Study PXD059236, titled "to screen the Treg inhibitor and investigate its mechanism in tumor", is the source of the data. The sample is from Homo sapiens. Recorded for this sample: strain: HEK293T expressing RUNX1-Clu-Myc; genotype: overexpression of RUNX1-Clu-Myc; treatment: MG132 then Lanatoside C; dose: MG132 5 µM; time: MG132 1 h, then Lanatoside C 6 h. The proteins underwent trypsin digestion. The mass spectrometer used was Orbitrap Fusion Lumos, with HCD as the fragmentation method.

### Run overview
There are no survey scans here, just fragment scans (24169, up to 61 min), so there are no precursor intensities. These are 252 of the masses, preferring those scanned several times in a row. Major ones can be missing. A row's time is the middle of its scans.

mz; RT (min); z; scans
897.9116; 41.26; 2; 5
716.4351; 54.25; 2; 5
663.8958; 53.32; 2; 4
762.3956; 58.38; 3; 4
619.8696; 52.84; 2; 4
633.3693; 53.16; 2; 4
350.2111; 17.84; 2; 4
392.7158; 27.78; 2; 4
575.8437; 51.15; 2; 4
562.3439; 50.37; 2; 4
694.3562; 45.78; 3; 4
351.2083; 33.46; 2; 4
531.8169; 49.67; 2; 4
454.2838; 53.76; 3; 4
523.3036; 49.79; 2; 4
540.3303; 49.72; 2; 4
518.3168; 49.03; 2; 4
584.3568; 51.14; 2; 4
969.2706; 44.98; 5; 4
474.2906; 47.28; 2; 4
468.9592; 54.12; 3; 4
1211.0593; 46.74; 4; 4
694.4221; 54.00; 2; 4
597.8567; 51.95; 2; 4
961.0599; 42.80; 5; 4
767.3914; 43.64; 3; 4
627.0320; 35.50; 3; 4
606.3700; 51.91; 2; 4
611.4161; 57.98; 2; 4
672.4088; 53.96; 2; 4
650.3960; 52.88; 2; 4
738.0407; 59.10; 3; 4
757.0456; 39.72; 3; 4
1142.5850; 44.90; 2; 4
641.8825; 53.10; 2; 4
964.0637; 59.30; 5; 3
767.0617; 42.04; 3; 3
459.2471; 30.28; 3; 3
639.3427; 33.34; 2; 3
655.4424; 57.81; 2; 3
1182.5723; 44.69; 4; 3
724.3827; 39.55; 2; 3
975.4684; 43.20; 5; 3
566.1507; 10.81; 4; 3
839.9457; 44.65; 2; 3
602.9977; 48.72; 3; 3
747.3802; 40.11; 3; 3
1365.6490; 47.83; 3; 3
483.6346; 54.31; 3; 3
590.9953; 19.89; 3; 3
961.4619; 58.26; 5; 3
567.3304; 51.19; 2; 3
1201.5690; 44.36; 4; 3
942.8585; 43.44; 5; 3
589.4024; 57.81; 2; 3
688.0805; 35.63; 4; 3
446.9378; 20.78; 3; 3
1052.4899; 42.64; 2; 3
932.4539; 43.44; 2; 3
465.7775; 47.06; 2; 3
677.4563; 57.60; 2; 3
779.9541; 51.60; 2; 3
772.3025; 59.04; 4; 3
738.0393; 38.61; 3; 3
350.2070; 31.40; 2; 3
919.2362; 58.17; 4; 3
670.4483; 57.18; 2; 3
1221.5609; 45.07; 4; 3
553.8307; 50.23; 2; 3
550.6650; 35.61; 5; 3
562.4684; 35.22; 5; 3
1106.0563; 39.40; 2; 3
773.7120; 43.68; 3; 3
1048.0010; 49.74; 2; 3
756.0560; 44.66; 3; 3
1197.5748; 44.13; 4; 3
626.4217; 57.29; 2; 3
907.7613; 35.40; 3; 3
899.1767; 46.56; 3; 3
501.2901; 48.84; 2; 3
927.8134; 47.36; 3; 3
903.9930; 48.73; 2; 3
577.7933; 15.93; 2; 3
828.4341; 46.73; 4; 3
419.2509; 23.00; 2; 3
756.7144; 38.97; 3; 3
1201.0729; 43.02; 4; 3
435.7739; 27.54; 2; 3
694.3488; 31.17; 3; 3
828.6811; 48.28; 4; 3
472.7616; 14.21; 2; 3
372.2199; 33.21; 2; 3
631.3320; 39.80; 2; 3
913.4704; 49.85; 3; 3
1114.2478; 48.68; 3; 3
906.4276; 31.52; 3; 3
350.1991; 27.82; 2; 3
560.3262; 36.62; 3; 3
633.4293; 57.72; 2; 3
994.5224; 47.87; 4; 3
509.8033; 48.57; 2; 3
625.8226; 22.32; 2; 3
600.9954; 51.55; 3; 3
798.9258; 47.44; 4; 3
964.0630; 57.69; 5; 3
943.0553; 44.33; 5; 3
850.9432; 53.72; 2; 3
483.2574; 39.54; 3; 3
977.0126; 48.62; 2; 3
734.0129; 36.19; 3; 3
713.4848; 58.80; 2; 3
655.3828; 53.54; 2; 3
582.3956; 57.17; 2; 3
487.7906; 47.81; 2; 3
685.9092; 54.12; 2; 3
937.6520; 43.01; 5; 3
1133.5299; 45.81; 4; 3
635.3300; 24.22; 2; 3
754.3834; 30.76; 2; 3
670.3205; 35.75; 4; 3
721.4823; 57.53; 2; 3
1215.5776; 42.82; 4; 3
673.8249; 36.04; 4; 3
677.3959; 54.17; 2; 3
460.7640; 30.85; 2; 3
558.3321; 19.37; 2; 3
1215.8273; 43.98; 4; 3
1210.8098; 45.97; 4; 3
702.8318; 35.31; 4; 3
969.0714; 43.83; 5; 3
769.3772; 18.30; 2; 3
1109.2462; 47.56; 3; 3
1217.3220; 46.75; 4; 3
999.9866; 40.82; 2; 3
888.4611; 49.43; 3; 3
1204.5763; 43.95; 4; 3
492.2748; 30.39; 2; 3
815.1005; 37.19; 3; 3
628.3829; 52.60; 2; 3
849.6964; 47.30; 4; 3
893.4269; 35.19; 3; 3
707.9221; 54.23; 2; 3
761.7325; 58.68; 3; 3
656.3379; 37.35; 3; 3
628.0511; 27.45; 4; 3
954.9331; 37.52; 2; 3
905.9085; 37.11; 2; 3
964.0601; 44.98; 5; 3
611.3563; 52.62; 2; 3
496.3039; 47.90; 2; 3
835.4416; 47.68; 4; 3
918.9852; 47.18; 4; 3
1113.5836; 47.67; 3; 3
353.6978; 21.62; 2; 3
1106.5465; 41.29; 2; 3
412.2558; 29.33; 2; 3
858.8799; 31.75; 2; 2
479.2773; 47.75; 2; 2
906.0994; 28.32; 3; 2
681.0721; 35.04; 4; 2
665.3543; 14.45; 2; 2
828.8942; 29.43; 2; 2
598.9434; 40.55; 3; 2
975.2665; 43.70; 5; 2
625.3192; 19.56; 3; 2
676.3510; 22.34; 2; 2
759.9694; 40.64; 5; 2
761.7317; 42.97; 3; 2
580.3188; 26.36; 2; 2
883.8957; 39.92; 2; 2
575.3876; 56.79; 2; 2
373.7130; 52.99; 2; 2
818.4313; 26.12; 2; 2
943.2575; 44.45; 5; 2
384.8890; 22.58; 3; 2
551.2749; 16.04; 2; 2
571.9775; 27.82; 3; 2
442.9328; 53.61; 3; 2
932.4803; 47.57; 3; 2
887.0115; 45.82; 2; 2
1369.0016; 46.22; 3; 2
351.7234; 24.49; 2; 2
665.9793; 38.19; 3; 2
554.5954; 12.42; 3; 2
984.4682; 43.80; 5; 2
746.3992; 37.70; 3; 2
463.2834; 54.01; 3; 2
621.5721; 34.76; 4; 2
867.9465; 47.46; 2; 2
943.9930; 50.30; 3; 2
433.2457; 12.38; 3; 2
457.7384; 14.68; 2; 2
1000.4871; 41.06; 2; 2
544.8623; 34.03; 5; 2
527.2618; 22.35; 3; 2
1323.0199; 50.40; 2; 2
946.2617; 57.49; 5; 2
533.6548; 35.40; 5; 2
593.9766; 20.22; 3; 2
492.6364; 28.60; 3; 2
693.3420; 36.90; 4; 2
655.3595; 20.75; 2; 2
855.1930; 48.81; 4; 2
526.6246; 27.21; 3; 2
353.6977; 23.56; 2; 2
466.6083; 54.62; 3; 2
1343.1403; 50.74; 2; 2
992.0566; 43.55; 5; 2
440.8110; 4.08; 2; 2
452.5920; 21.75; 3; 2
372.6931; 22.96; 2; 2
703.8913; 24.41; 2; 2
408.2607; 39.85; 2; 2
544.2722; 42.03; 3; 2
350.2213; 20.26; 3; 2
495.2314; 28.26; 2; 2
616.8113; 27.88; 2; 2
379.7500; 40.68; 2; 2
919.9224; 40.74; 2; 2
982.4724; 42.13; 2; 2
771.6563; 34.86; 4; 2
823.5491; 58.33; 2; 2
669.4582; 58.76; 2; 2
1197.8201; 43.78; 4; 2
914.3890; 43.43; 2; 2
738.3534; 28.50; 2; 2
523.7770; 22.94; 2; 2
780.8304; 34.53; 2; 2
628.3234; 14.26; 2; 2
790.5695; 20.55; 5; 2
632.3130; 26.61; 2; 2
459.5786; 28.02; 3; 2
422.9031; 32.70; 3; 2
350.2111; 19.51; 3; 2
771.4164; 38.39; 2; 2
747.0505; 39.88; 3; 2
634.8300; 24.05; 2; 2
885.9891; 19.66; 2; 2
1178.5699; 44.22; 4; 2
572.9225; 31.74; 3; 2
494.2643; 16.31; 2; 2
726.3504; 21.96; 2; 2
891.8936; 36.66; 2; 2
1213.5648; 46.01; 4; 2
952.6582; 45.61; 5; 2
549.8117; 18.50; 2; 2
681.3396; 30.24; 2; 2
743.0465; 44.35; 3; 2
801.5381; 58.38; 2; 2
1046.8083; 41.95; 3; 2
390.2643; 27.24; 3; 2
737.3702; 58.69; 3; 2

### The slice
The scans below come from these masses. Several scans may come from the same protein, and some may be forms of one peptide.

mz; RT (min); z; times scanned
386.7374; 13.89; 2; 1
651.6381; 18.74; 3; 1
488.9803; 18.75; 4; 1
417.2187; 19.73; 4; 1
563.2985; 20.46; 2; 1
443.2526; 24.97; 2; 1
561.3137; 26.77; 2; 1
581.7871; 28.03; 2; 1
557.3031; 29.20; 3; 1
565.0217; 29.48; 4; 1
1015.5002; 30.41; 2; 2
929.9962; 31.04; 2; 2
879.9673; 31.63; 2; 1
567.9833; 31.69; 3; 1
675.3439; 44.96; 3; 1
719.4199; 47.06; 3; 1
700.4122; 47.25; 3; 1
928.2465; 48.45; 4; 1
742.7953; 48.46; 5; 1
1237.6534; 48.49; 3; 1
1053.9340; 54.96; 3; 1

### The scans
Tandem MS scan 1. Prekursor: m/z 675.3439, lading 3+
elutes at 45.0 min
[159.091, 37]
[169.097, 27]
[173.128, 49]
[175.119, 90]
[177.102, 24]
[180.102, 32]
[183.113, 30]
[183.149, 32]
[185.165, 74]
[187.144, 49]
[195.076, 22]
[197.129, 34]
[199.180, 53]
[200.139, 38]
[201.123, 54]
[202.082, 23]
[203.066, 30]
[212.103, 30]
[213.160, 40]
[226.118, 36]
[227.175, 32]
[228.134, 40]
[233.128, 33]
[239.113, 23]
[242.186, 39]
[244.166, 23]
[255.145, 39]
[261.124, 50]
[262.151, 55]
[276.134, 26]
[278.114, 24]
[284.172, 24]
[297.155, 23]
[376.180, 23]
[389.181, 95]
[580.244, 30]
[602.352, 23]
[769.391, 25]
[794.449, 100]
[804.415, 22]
Peptide: unknown

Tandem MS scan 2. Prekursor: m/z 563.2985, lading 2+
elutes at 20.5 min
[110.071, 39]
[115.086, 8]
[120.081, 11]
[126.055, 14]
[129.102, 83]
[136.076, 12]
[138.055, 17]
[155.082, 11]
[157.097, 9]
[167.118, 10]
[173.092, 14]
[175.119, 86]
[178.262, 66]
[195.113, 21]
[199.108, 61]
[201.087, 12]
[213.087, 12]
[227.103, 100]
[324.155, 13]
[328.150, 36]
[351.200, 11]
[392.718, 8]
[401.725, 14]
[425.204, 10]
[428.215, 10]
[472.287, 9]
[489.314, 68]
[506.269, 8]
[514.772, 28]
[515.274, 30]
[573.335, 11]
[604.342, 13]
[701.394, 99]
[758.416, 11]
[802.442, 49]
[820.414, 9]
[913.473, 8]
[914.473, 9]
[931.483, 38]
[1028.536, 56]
Peptide: PPETPDSKVR (confidence 0.99)
What each peak is: 175.119 y1; 489.314 y4; 604.342 y5; 701.394 y6; 351.200 y6 2+; 802.442 y7; 401.725 y7 2+; 931.483 y8; 1028.536 y9; 514.772 y9 2+; 195.113 b2; 324.155 b3; 425.204 b4; 472.287 y4-NH3; 392.718 y7-H2O 2+; 913.473 y8-H2O; 167.118 a2; 199.108 int(TP); 213.087 int(PD); 227.103 int(PE); 328.150 int(PET); 428.215 int(PDSK); 515.274 y9 2+ iso1; 914.473 y8-H2O iso1

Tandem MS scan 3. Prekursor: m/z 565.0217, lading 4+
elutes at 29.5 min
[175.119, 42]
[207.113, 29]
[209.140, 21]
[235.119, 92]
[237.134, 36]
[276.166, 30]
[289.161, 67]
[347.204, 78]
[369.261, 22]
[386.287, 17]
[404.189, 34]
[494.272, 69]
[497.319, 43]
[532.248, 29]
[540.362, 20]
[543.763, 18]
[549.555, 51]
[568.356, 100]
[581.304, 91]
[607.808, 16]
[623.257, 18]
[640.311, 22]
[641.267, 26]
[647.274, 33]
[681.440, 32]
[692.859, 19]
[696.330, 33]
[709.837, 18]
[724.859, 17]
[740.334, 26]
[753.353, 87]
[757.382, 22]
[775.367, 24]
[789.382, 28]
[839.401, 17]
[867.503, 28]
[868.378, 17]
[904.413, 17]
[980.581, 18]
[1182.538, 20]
Peptide: not identified
Seems to contain ions of: RVLQALEGLK, charge 2, m/z 563.85; its peaks: 369.261 b3; 497.319 b4; 568.356 b5; 681.440 b6; 867.503 b8

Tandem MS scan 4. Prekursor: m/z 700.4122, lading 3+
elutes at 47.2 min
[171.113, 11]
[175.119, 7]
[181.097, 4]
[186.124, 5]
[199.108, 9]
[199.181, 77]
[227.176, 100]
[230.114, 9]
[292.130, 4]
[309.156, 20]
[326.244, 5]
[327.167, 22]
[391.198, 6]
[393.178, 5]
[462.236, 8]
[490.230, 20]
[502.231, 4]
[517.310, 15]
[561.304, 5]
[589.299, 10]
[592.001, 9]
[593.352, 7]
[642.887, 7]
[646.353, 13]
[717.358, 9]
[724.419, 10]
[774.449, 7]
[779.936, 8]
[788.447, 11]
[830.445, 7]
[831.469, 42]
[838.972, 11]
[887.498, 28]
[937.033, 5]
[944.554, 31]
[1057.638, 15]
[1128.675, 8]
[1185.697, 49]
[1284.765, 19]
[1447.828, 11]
Peptide: LLVPTQYVGAIIGKEGATIR (confidence 0.99)
What each peak is: 175.119 y1; 517.310 y5; 646.353 y6; 774.449 y7; 831.469 y8; 944.554 y9; 1057.638 y10; 1128.675 y11; 1185.697 y12; 593.352 y12 2+; 1284.765 y13; 642.887 y13 2+; 1447.828 y14; 724.419 y14 2+; 788.447 y15 2+; 838.972 y16 2+; 887.498 y17 2+; 592.001 y17 3+; 937.033 y18 2+; 227.176 b2; 326.244 b3; 186.124 y3-H2O 2+; 779.936 y15-NH3 2+; 199.181 a2; 171.113 int(IG); 181.097 int(PT-H2O); 199.108 int(PT); 230.114 int(TQ); 292.130 int(QY); 309.156 int(PTQ-H2O); 327.167 int(PTQ); 391.198 int(QYV); 393.178 int(TQY); 490.230 int(PTQY); 589.299 int(PTQYV)

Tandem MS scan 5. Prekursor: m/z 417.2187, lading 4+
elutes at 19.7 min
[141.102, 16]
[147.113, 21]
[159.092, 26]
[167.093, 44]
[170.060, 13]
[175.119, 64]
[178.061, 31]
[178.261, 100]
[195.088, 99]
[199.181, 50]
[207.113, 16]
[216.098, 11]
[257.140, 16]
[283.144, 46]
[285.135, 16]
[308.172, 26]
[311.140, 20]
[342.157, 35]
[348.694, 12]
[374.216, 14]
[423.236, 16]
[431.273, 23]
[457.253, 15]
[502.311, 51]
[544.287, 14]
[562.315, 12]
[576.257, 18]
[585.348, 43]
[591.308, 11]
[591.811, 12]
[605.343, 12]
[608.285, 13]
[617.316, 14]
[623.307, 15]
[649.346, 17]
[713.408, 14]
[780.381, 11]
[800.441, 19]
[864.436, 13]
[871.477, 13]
Peptide: IIGHFYASQM(ox)AQRK (confidence 0.90)
What each peak is: 147.113 y1; 431.273 y3; 502.311 y4; 649.346 y5; 864.436 y7; 623.307 y10 2+; 585.348 y5-CH4SO; 713.408 y6-CH4SO; 800.441 y7-CH4SO; 871.477 y8-CH4SO; 591.308 y10-CH4SO 2+; 199.181 a2; 591.811 y10-CH4SO 2+ iso1

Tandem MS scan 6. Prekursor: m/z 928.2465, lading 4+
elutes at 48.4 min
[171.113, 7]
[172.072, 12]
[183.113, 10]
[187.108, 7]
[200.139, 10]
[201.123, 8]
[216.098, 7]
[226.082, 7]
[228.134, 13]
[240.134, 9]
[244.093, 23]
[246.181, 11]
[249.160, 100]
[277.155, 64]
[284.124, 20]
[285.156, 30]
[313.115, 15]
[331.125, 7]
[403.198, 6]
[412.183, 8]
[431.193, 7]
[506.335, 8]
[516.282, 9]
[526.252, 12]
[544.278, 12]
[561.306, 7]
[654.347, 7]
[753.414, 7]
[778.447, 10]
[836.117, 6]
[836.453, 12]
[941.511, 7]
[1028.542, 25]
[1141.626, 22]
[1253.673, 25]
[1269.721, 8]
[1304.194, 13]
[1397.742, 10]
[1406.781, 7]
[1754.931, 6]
Peptide: LYIGNLNESVTPADLEKVFAEHKISYSGQFLVK (confidence 0.90)
What each peak is: 246.181 y2; 506.335 y4; 778.447 y7; 941.511 y8; 1028.542 y9; 1141.626 y10; 1269.721 y11; 1406.781 y12; 1253.673 y22 2+; 836.117 y22 3+; 1304.194 y23 2+; 277.155 b2; 561.306 b5; 544.278 b5-NH3; 249.160 a2; 171.113 int(IG); 172.072 int(GN); 183.113 int(VT-H2O); 187.108 int(SV); 200.139 int(NL-CO); 201.123 int(VT); 216.098 int(NE-CO); 226.082 int(NE-H2O); 228.134 int(NL); 244.093 int(NE); 284.124 int(PAD); 285.156 int(IGN); 313.115 int(NES-H2O); 331.125 int(NES); 526.252 int(PADLE); 654.347 int(PADLEK); 836.453 y22 3+ iso1

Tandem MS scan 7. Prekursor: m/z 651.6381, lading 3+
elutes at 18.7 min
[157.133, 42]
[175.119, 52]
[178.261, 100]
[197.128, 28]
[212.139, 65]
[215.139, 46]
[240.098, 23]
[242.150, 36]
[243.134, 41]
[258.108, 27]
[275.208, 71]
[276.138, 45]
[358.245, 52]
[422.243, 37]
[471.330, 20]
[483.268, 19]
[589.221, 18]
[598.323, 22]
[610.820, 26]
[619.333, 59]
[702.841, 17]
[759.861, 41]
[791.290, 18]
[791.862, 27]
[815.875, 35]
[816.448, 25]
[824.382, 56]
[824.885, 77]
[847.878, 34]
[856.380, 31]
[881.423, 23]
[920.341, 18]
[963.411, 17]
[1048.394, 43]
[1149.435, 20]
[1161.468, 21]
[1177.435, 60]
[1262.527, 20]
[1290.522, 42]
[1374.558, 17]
Peptide: GAIENC(cam)C(cam)RAEQEIM(ox)KK (confidence 0.90)
What each peak is: 275.208 y2; 422.243 y3; 791.862 y12 2+; 856.380 y13 2+; 242.150 b3; 1161.468 b10; 358.245 y3-CH4SO; 471.330 y4-CH4SO; 759.861 y12-CH4SO 2+; 824.382 y13-CH4SO 2+; 824.885 y13-CH4SO 2+ iso1

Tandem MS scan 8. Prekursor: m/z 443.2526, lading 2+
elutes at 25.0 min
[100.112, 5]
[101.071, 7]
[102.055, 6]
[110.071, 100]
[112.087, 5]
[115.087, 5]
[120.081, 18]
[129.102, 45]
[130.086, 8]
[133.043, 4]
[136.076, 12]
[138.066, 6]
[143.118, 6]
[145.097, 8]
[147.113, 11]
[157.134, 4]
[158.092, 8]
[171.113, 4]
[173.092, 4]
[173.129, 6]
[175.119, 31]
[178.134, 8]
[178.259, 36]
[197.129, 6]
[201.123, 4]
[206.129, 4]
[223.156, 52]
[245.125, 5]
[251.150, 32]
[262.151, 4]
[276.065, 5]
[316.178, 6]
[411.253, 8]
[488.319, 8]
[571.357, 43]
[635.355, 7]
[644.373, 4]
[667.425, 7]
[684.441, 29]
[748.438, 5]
Peptide: HLM(ox)LLSR (confidence 0.99)
What each peak is: 175.119 y1; 262.151 y2; 488.319 y4; 635.355 y5; 748.438 y6; 251.150 b2; 158.092 y1-NH3; 245.125 y2-NH3; 571.357 y5-CH4SO; 684.441 y6-CH4SO; 223.156 a2; 411.253 parent-CH4SO 2+; 173.129 int(LS-CO); 201.123 int(LS); 110.071 H immonium; 112.087 R-NH3 immonium

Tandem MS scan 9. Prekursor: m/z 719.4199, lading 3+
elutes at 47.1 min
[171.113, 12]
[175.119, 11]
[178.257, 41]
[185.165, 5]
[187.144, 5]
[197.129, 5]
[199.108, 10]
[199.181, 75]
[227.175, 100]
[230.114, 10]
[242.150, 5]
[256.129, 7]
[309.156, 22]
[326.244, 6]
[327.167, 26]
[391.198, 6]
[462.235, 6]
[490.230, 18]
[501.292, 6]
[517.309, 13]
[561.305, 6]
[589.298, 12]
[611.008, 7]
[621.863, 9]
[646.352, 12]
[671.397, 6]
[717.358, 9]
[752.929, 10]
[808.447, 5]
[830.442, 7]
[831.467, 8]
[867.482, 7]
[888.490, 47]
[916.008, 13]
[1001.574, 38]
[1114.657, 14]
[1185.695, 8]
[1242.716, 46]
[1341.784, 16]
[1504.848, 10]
Relative to scan 4, this peptide measures about 57.02 Da heavier. Recurring here: scan 4's b2, b3, y1, y5 and y6. Shifted by that mass: scan 4's y7 to 831.467, y8 to 888.490, y9 to 1001.574, y10 to 1114.657, y11 to 1185.695.
Peptide: LLVPTQYVGAIIGK(cam)EGATIR (confidence 0.90)
What each peak is: 175.119 y1; 517.309 y5; 646.352 y6; 831.467 y7; 888.490 y8; 1001.574 y9; 501.292 y9 2+; 1114.657 y10; 1185.695 y11; 1242.716 y12; 621.863 y12 2+; 1341.784 y13; 671.397 y13 2+; 1504.848 y14; 752.929 y14 2+; 867.482 y16 2+; 916.008 y17 2+; 611.008 y17 3+; 227.175 b2; 326.244 b3; 808.447 y15-NH3 2+; 199.181 a2; 171.113 int(IG); 197.129 int(VP); 199.108 int(PT); 230.114 int(TQ); 242.150 int(GAI); 309.156 int(PTQ-H2O); 327.167 int(PTQ); 391.198 int(QYV); 490.230 int(PTQY); 589.298 int(PTQYV)

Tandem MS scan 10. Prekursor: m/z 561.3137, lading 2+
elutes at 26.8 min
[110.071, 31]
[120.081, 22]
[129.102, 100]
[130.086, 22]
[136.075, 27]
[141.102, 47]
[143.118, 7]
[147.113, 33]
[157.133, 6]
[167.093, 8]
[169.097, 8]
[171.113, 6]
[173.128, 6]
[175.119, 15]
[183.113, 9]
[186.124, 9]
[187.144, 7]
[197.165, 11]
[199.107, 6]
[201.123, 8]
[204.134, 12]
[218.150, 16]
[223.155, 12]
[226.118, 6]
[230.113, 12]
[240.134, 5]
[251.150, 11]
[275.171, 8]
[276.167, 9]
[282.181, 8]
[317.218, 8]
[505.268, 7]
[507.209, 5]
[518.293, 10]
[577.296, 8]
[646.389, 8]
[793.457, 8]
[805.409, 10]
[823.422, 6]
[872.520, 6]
Peptide: KEFIEKEAK (confidence 0.85) or AKALEYVEAK (confidence 0.05)
What each peak is for the leading candidate: 147.113 y1; 218.150 y2; 518.293 b4; 129.102 y1-H2O; 130.086 y1-NH3; 201.123 y2-NH3; 240.134 b2-H2O; 120.081 F immonium

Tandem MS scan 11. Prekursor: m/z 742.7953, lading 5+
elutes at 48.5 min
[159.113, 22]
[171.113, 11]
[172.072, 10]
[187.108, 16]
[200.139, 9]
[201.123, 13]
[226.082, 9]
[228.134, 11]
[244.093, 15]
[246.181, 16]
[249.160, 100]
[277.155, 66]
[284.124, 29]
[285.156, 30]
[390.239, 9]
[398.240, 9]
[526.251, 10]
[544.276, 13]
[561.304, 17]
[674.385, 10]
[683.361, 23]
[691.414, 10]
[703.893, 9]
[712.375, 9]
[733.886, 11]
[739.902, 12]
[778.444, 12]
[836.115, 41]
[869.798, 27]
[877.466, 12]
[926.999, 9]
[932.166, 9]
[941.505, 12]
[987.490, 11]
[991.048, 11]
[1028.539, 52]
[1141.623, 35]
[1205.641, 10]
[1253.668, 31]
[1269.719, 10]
Same neutral mass as scan 6, at another charge and at about the same time. Recurring here: that scan's y2, y7, y8, y9, y10, y11, y22 2+ and y22 3+.
Peptide: LYIGNLNESVTPADLEKVFAEHKISYSGQFLVK (confidence 0.99)
What each peak is: 246.181 y2; 691.414 y6; 778.444 y7; 941.505 y8; 1028.539 y9; 1141.623 y10; 1269.719 y11; 703.893 y12 2+; 877.466 y15 2+; 926.999 y16 2+; 991.048 y17 2+; 1253.668 y22 2+; 836.115 y22 3+; 869.798 y23 3+; 277.155 b2; 390.239 b3; 561.304 b5; 674.385 b6; 544.276 b5-NH3; 249.160 a2; 159.113 int(SV-CO); 171.113 int(IG); 172.072 int(GN); 187.108 int(SV); 200.139 int(NL-CO); 201.123 int(VT); 226.082 int(NE-H2O); 228.134 int(NL); 244.093 int(NE); 284.124 int(PAD); 285.156 int(IGN); 398.240 int(IGNL); 526.251 int(PADLE)

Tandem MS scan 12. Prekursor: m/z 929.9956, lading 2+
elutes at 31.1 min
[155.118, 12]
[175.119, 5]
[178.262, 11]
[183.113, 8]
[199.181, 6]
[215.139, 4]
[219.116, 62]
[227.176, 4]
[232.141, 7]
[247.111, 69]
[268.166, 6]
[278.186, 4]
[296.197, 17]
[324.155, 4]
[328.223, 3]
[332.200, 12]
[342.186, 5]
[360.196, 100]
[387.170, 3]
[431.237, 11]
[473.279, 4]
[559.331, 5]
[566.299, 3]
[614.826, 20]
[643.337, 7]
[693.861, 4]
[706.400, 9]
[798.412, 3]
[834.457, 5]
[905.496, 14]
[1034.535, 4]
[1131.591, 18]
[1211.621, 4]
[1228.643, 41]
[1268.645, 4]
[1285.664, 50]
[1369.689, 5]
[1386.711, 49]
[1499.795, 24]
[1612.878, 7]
Peptide: M(ox)VIITGPPEAQFKAQGR (confidence 0.99)
What each peak is: 175.119 y1; 232.141 y2; 431.237 y4; 559.331 y5; 706.400 y6; 834.457 y7; 905.496 y8; 1034.535 y9; 1131.591 y10; 566.299 y10 2+; 1228.643 y11; 614.826 y11 2+; 1285.664 y12; 643.337 y12 2+; 1386.711 y13; 693.861 y13 2+; 1612.878 y15; 247.111 b2; 360.196 b3; 473.279 b4; 1499.795 b14; 1211.621 y11-NH3; 1268.645 y12-NH3; 1369.689 y13-NH3; 183.113 b2-CH4SO; 296.197 b3-CH4SO; 342.186 b3-H2O; 219.116 a2; 332.200 a3; 199.181 int(II-CO); 215.139 int(IT); 227.176 int(II); 324.155 int(PPE); 328.223 int(IIT)

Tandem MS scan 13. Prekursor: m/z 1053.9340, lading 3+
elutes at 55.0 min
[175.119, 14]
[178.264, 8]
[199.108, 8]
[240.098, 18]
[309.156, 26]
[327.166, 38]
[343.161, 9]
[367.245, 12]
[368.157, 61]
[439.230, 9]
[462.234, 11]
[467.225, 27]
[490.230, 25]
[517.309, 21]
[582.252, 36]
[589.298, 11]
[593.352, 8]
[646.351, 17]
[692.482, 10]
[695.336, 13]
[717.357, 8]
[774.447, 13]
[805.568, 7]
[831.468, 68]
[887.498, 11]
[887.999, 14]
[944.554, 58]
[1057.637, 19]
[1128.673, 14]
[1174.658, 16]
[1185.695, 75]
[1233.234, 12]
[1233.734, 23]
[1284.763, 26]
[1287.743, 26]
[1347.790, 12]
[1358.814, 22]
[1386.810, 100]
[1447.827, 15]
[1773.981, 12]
Compared with scan 9, this peptide measures about 1003.54 Da heavier. Recurring here: scan 9's y1, y5 and y6.
Peptide: (pyro)-QQQVDIPLRLLVPTQYVGAIIGKEGATIR (confidence 0.99)
What each peak is: 175.119 y1; 517.309 y5; 646.351 y6; 774.447 y7; 831.468 y8; 944.554 y9; 1057.637 y10; 1128.673 y11; 1185.695 y12; 593.352 y12 2+; 1284.763 y13; 1447.827 y14; 1773.981 y17; 887.498 y17 2+; 1233.234 y23 2+; 240.098 b2; 368.157 b3; 467.225 b4; 582.252 b5; 695.336 b6; 1174.658 b10; 1287.743 b11; 1386.810 b12; 439.230 a4; 1358.814 a12; 199.108 int(PT); 309.156 int(PTQ-H2O); 327.166 int(PTQ); 343.161 int(QVD); 367.245 int(PLR); 490.230 int(PTQY); 589.298 int(PTQYV); 692.482 int(PLRLLV); 887.999 y17 2+ iso1; 1233.734 y23 2+ iso1

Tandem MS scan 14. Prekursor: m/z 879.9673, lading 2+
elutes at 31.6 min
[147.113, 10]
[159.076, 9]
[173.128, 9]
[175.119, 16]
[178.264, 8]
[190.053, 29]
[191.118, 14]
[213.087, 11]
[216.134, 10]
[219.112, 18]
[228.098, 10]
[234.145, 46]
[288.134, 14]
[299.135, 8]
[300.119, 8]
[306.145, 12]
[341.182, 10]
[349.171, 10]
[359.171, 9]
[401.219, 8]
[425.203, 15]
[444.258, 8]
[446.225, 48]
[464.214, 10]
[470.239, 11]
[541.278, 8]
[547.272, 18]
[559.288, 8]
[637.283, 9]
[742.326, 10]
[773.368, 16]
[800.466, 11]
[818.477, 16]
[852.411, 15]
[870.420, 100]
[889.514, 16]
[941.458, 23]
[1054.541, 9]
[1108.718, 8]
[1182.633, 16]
Peptide: FASASIKIAPPETPDSK (confidence 0.99)
What each peak is: 147.113 y1; 234.145 y2; 349.171 y3; 446.225 y4; 547.272 y5; 773.368 y7; 870.420 y8; 941.458 y9; 1054.541 y10; 1182.633 y11; 219.112 b2; 306.145 b3; 464.214 b5; 818.477 b8; 889.514 b9; 216.134 y2-H2O; 852.411 y8-H2O; 288.134 b3-H2O; 359.171 b4-H2O; 559.288 b6-H2O; 800.466 b8-H2O; 191.118 a2; 159.076 int(AS); 213.087 int(PD); 300.119 int(PDS); 425.203 int(PPET); 637.283 int(PPETPD)

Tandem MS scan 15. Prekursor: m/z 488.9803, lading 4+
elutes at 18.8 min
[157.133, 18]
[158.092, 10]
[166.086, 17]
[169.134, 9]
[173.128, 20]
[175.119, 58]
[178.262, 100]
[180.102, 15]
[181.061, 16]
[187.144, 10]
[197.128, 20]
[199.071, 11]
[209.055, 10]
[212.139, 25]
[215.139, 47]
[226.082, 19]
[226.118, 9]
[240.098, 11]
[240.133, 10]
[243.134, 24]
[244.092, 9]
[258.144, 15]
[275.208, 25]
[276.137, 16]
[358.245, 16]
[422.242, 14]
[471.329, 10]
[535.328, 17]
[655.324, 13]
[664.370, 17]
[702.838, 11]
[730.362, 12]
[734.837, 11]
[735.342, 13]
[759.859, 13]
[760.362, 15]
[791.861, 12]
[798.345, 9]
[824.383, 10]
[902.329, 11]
Same neutral mass as scan 7, in a different charge state and at about the same time. Recurring here: scan 7's y2, y3 and y12 2+.
Peptide: GAIENC(cam)C(cam)RAEQEIM(ox)KK (confidence 0.90)
What each peak is: 275.208 y2; 422.242 y3; 535.328 y4; 664.370 y5; 734.837 y11 2+; 791.861 y12 2+; 358.245 y3-CH4SO; 471.329 y4-CH4SO; 702.838 y11-CH4SO 2+; 759.859 y12-CH4SO 2+; 735.342 y11 2+ iso1; 760.362 y12-CH4SO 2+ iso1

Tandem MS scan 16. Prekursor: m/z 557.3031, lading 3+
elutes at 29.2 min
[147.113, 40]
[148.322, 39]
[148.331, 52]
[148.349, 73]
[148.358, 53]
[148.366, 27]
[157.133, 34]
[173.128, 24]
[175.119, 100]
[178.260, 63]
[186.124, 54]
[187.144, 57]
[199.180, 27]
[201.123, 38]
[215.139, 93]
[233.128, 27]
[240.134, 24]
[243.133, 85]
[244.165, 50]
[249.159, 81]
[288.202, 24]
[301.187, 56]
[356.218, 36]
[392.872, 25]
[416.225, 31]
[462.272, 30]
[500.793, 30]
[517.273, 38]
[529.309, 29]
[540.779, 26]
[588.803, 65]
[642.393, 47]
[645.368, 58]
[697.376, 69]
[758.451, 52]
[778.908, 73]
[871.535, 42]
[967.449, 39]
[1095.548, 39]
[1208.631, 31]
Peptide: IYGKLKEENFFGPK (confidence 0.99)
What each peak is: 147.113 y1; 244.165 y2; 301.187 y3; 967.449 y8; 1095.548 y9; 1208.631 y10; 697.376 y12 2+; 778.908 y13 2+; 462.272 b4; 249.159 a2

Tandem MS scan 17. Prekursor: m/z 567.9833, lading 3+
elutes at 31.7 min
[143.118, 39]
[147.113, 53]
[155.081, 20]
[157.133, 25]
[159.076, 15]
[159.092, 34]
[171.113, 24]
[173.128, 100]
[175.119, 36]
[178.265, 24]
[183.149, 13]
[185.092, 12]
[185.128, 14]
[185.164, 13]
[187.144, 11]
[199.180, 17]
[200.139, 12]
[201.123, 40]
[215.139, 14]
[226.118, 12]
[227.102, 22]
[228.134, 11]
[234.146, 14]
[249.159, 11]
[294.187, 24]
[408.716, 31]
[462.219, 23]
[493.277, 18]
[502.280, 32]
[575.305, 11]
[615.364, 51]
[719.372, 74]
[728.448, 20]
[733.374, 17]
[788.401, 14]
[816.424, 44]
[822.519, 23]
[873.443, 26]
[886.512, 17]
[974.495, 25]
Peptide: VRM(ox)VIITGPPEAQFK (confidence 0.99)
What each peak is: 147.113 y1; 493.277 y4; 719.372 y6; 816.424 y7; 408.716 y7 2+; 873.443 y8; 974.495 y9; 502.280 b4; 615.364 b5; 728.448 b6; 886.512 b8; 822.519 b8-CH4SO

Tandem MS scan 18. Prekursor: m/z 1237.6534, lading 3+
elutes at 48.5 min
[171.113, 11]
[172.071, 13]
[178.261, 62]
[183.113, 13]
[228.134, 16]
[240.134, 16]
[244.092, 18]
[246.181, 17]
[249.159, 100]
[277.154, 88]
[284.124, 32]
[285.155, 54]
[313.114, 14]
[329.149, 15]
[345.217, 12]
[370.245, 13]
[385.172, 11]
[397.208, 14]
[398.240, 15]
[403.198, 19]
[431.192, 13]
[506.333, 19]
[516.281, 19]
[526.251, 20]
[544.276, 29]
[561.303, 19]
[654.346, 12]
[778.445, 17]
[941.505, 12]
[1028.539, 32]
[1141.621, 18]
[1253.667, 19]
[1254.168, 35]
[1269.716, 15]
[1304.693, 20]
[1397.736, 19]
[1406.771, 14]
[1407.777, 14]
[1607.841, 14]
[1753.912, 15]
Peptide: LYIGNLNESVTPADLEKVFAEHKISYSGQFLVK selected as M+1 (confidence 0.85)
What each peak is: 246.181 y2; 506.333 y4; 778.445 y7; 941.505 y8; 1028.539 y9; 1141.621 y10; 1269.716 y11; 1406.771 y12; 1753.912 y15; 1253.667 y22 2+; 277.154 b2; 561.303 b5; 544.276 b5-NH3; 249.159 a2; 171.113 int(IG); 172.071 int(GN); 228.134 int(NL); 244.092 int(NE); 284.124 int(PAD); 285.155 int(IGN); 385.172 int(TPAD); 397.208 int(PADL); 398.240 int(IGNL); 526.251 int(PADLE); 654.346 int(PADLEK); 1254.168 y22 2+ iso1; 1407.777 y12 iso1

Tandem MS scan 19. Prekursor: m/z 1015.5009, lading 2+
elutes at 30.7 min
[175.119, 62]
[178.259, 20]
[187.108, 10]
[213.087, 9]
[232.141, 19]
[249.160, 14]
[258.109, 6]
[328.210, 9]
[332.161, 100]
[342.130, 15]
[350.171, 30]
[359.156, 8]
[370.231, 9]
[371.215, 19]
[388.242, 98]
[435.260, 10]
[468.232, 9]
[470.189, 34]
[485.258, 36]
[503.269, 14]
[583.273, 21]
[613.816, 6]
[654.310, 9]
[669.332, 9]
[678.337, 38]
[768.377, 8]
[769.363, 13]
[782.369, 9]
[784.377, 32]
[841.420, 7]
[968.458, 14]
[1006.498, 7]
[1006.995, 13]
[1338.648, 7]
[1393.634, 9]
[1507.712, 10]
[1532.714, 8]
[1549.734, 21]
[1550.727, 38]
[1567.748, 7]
Peptide: VSYIPDEQIAQGPEN(deam)GRR (confidence 0.90)
What each peak is: 175.119 y1; 388.242 y3; 503.269 y4; 613.816 y11 2+; 678.337 y12 2+; 1567.748 y14; 784.377 y14 2+; 187.108 b2; 350.171 b3; 370.231 y3-H2O; 371.215 y3-NH3; 485.258 y4-H2O; 768.377 y7-H2O; 769.363 y7-NH3; 968.458 y9-NH3; 1338.648 y12-NH3; 669.332 y12-H2O 2+; 1549.734 y14-H2O; 1550.727 y14-NH3; 332.161 b3-H2O; 1006.498 parent-H2O 2+; 1006.995 parent-NH3 2+; 213.087 int(PD); 258.109 int(EQ); 342.130 int(PDE); 470.189 int(PDEQ); 583.273 int(PDEQI); 654.310 int(PDEQIA)

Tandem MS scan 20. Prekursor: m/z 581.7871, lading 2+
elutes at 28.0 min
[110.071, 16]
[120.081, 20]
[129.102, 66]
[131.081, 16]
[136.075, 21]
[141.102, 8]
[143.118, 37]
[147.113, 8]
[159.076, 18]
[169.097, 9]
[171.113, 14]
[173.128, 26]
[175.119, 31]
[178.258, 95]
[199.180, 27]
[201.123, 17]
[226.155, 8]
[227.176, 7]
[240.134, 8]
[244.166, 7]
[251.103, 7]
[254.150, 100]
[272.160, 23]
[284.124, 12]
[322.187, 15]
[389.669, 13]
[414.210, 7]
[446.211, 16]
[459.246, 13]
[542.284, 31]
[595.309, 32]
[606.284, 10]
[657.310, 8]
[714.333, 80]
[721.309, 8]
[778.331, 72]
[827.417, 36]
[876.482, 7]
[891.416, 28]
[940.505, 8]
Peptide: ASLLGDM(ox)HFR (confidence 0.99)
What each peak is: 175.119 y1; 322.187 y2; 459.246 y3; 606.284 y4; 721.309 y5; 778.331 y6; 389.669 y6 2+; 891.416 y7; 446.211 y7 2+; 159.076 b2; 272.160 b3; 542.284 y4-CH4SO; 657.310 y5-CH4SO; 714.333 y6-CH4SO; 827.417 y7-CH4SO; 414.210 y7-CH4SO 2+; 940.505 y8-CH4SO; 254.150 b3-H2O; 131.081 a2; 244.166 a3; 143.118 int(LG-CO); 171.113 int(LG); 173.128 int(SL-CO); 199.180 int(LL-CO); 201.123 int(SL); 227.176 int(LL); 110.071 H immonium; 120.081 F immonium

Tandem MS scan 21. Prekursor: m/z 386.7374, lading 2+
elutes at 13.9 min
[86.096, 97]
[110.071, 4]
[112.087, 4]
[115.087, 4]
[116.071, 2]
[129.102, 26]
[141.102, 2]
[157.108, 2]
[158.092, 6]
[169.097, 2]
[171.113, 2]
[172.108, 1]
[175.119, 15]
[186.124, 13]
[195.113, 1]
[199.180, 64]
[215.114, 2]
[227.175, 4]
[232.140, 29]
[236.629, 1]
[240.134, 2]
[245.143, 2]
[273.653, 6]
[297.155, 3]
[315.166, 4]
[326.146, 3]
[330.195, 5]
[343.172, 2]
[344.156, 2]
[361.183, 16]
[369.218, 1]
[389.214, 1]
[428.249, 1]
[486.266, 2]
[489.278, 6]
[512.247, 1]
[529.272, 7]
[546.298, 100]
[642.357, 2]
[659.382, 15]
Peptide: LIGKEGR (confidence 0.99)
What each peak is: 175.119 y1; 232.140 y2; 361.183 y3; 489.278 y4; 245.143 y4 2+; 546.298 y5; 273.653 y5 2+; 659.382 y6; 330.195 y6 2+; 227.175 b2; 157.108 y1-H2O; 158.092 y1-NH3; 215.114 y2-NH3; 343.172 y3-H2O; 344.156 y3-NH3; 236.629 y4-NH3 2+; 529.272 y5-NH3; 642.357 y6-NH3; 199.180 a2; 171.113 int(IG); 186.124 int(GK); 297.155 int(GKE-H2O); 315.166 int(GKE); 428.249 int(IGKE); 86.096 L/I immonium; 112.087 R-NH3 immonium

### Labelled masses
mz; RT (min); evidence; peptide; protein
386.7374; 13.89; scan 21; LIGKEGR; IGF2BP1 (or a close relative)
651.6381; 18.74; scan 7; GAIENC(cam)C(cam)RAEQEIM(ox)KK; IGF2BP1
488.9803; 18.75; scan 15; GAIENC(cam)C(cam)RAEQEIM(ox)KK; IGF2BP1
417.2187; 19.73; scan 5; IIGHFYASQM(ox)AQRK; IGF2BP1
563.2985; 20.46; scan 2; PPETPDSKVR; IGF2BP1
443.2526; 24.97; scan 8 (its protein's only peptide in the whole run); HLM(ox)LLSR; RFC1 (rests on one peptide)
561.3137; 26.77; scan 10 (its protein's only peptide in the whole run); KEFIEKEAK; EEA1 (rests on one peptide)
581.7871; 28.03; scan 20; ASLLGDM(ox)HFR; FXR2
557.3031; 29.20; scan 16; IYGKLKEENFFGPK; IGF2BP1
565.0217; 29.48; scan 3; unknown; -
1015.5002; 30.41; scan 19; VSYIPDEQIAQGPEN(deam)GRR; IGF2BP1
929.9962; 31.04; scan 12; M(ox)VIITGPPEAQFKAQGR; IGF2BP1 (or a close relative)
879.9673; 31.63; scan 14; FASASIKIAPPETPDSK; IGF2BP1
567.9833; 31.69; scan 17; VRM(ox)VIITGPPEAQFK; IGF2BP1 (or a close relative)
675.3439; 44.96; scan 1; unknown; -
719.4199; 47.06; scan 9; LLVPTQYVGAIIGK(cam)EGATIR; IGF2BP1
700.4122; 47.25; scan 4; LLVPTQYVGAIIGKEGATIR; IGF2BP1
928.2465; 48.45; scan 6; LYIGNLNESVTPADLEKVFAEHKISYSGQFLVK; IGF2BP1
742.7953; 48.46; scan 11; LYIGNLNESVTPADLEKVFAEHKISYSGQFLVK; IGF2BP1
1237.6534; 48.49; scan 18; LYIGNLNESVTPADLEKVFAEHKISYSGQFLVK selected as M+1; IGF2BP1
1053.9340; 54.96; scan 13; (pyro)-QQQVDIPLRLLVPTQYVGAIIGKEGATIR; IGF2BP1

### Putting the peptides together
- Scans 2, 4, 5, 6, 7, 9, 11, 12, 13, 14, 15, 16, 17, 18, 19 and 21: 12 peptides of Insulin-like growth factor 2 mRNA-binding protein 1 (IGF2BP1, Q9NZI8). These scans cover residues 4-36, 151-168, 191-219, 291-297, 331-346, 434-483 and 539-552 of its 577 residues. 3 of the peptides could also come from a close relative.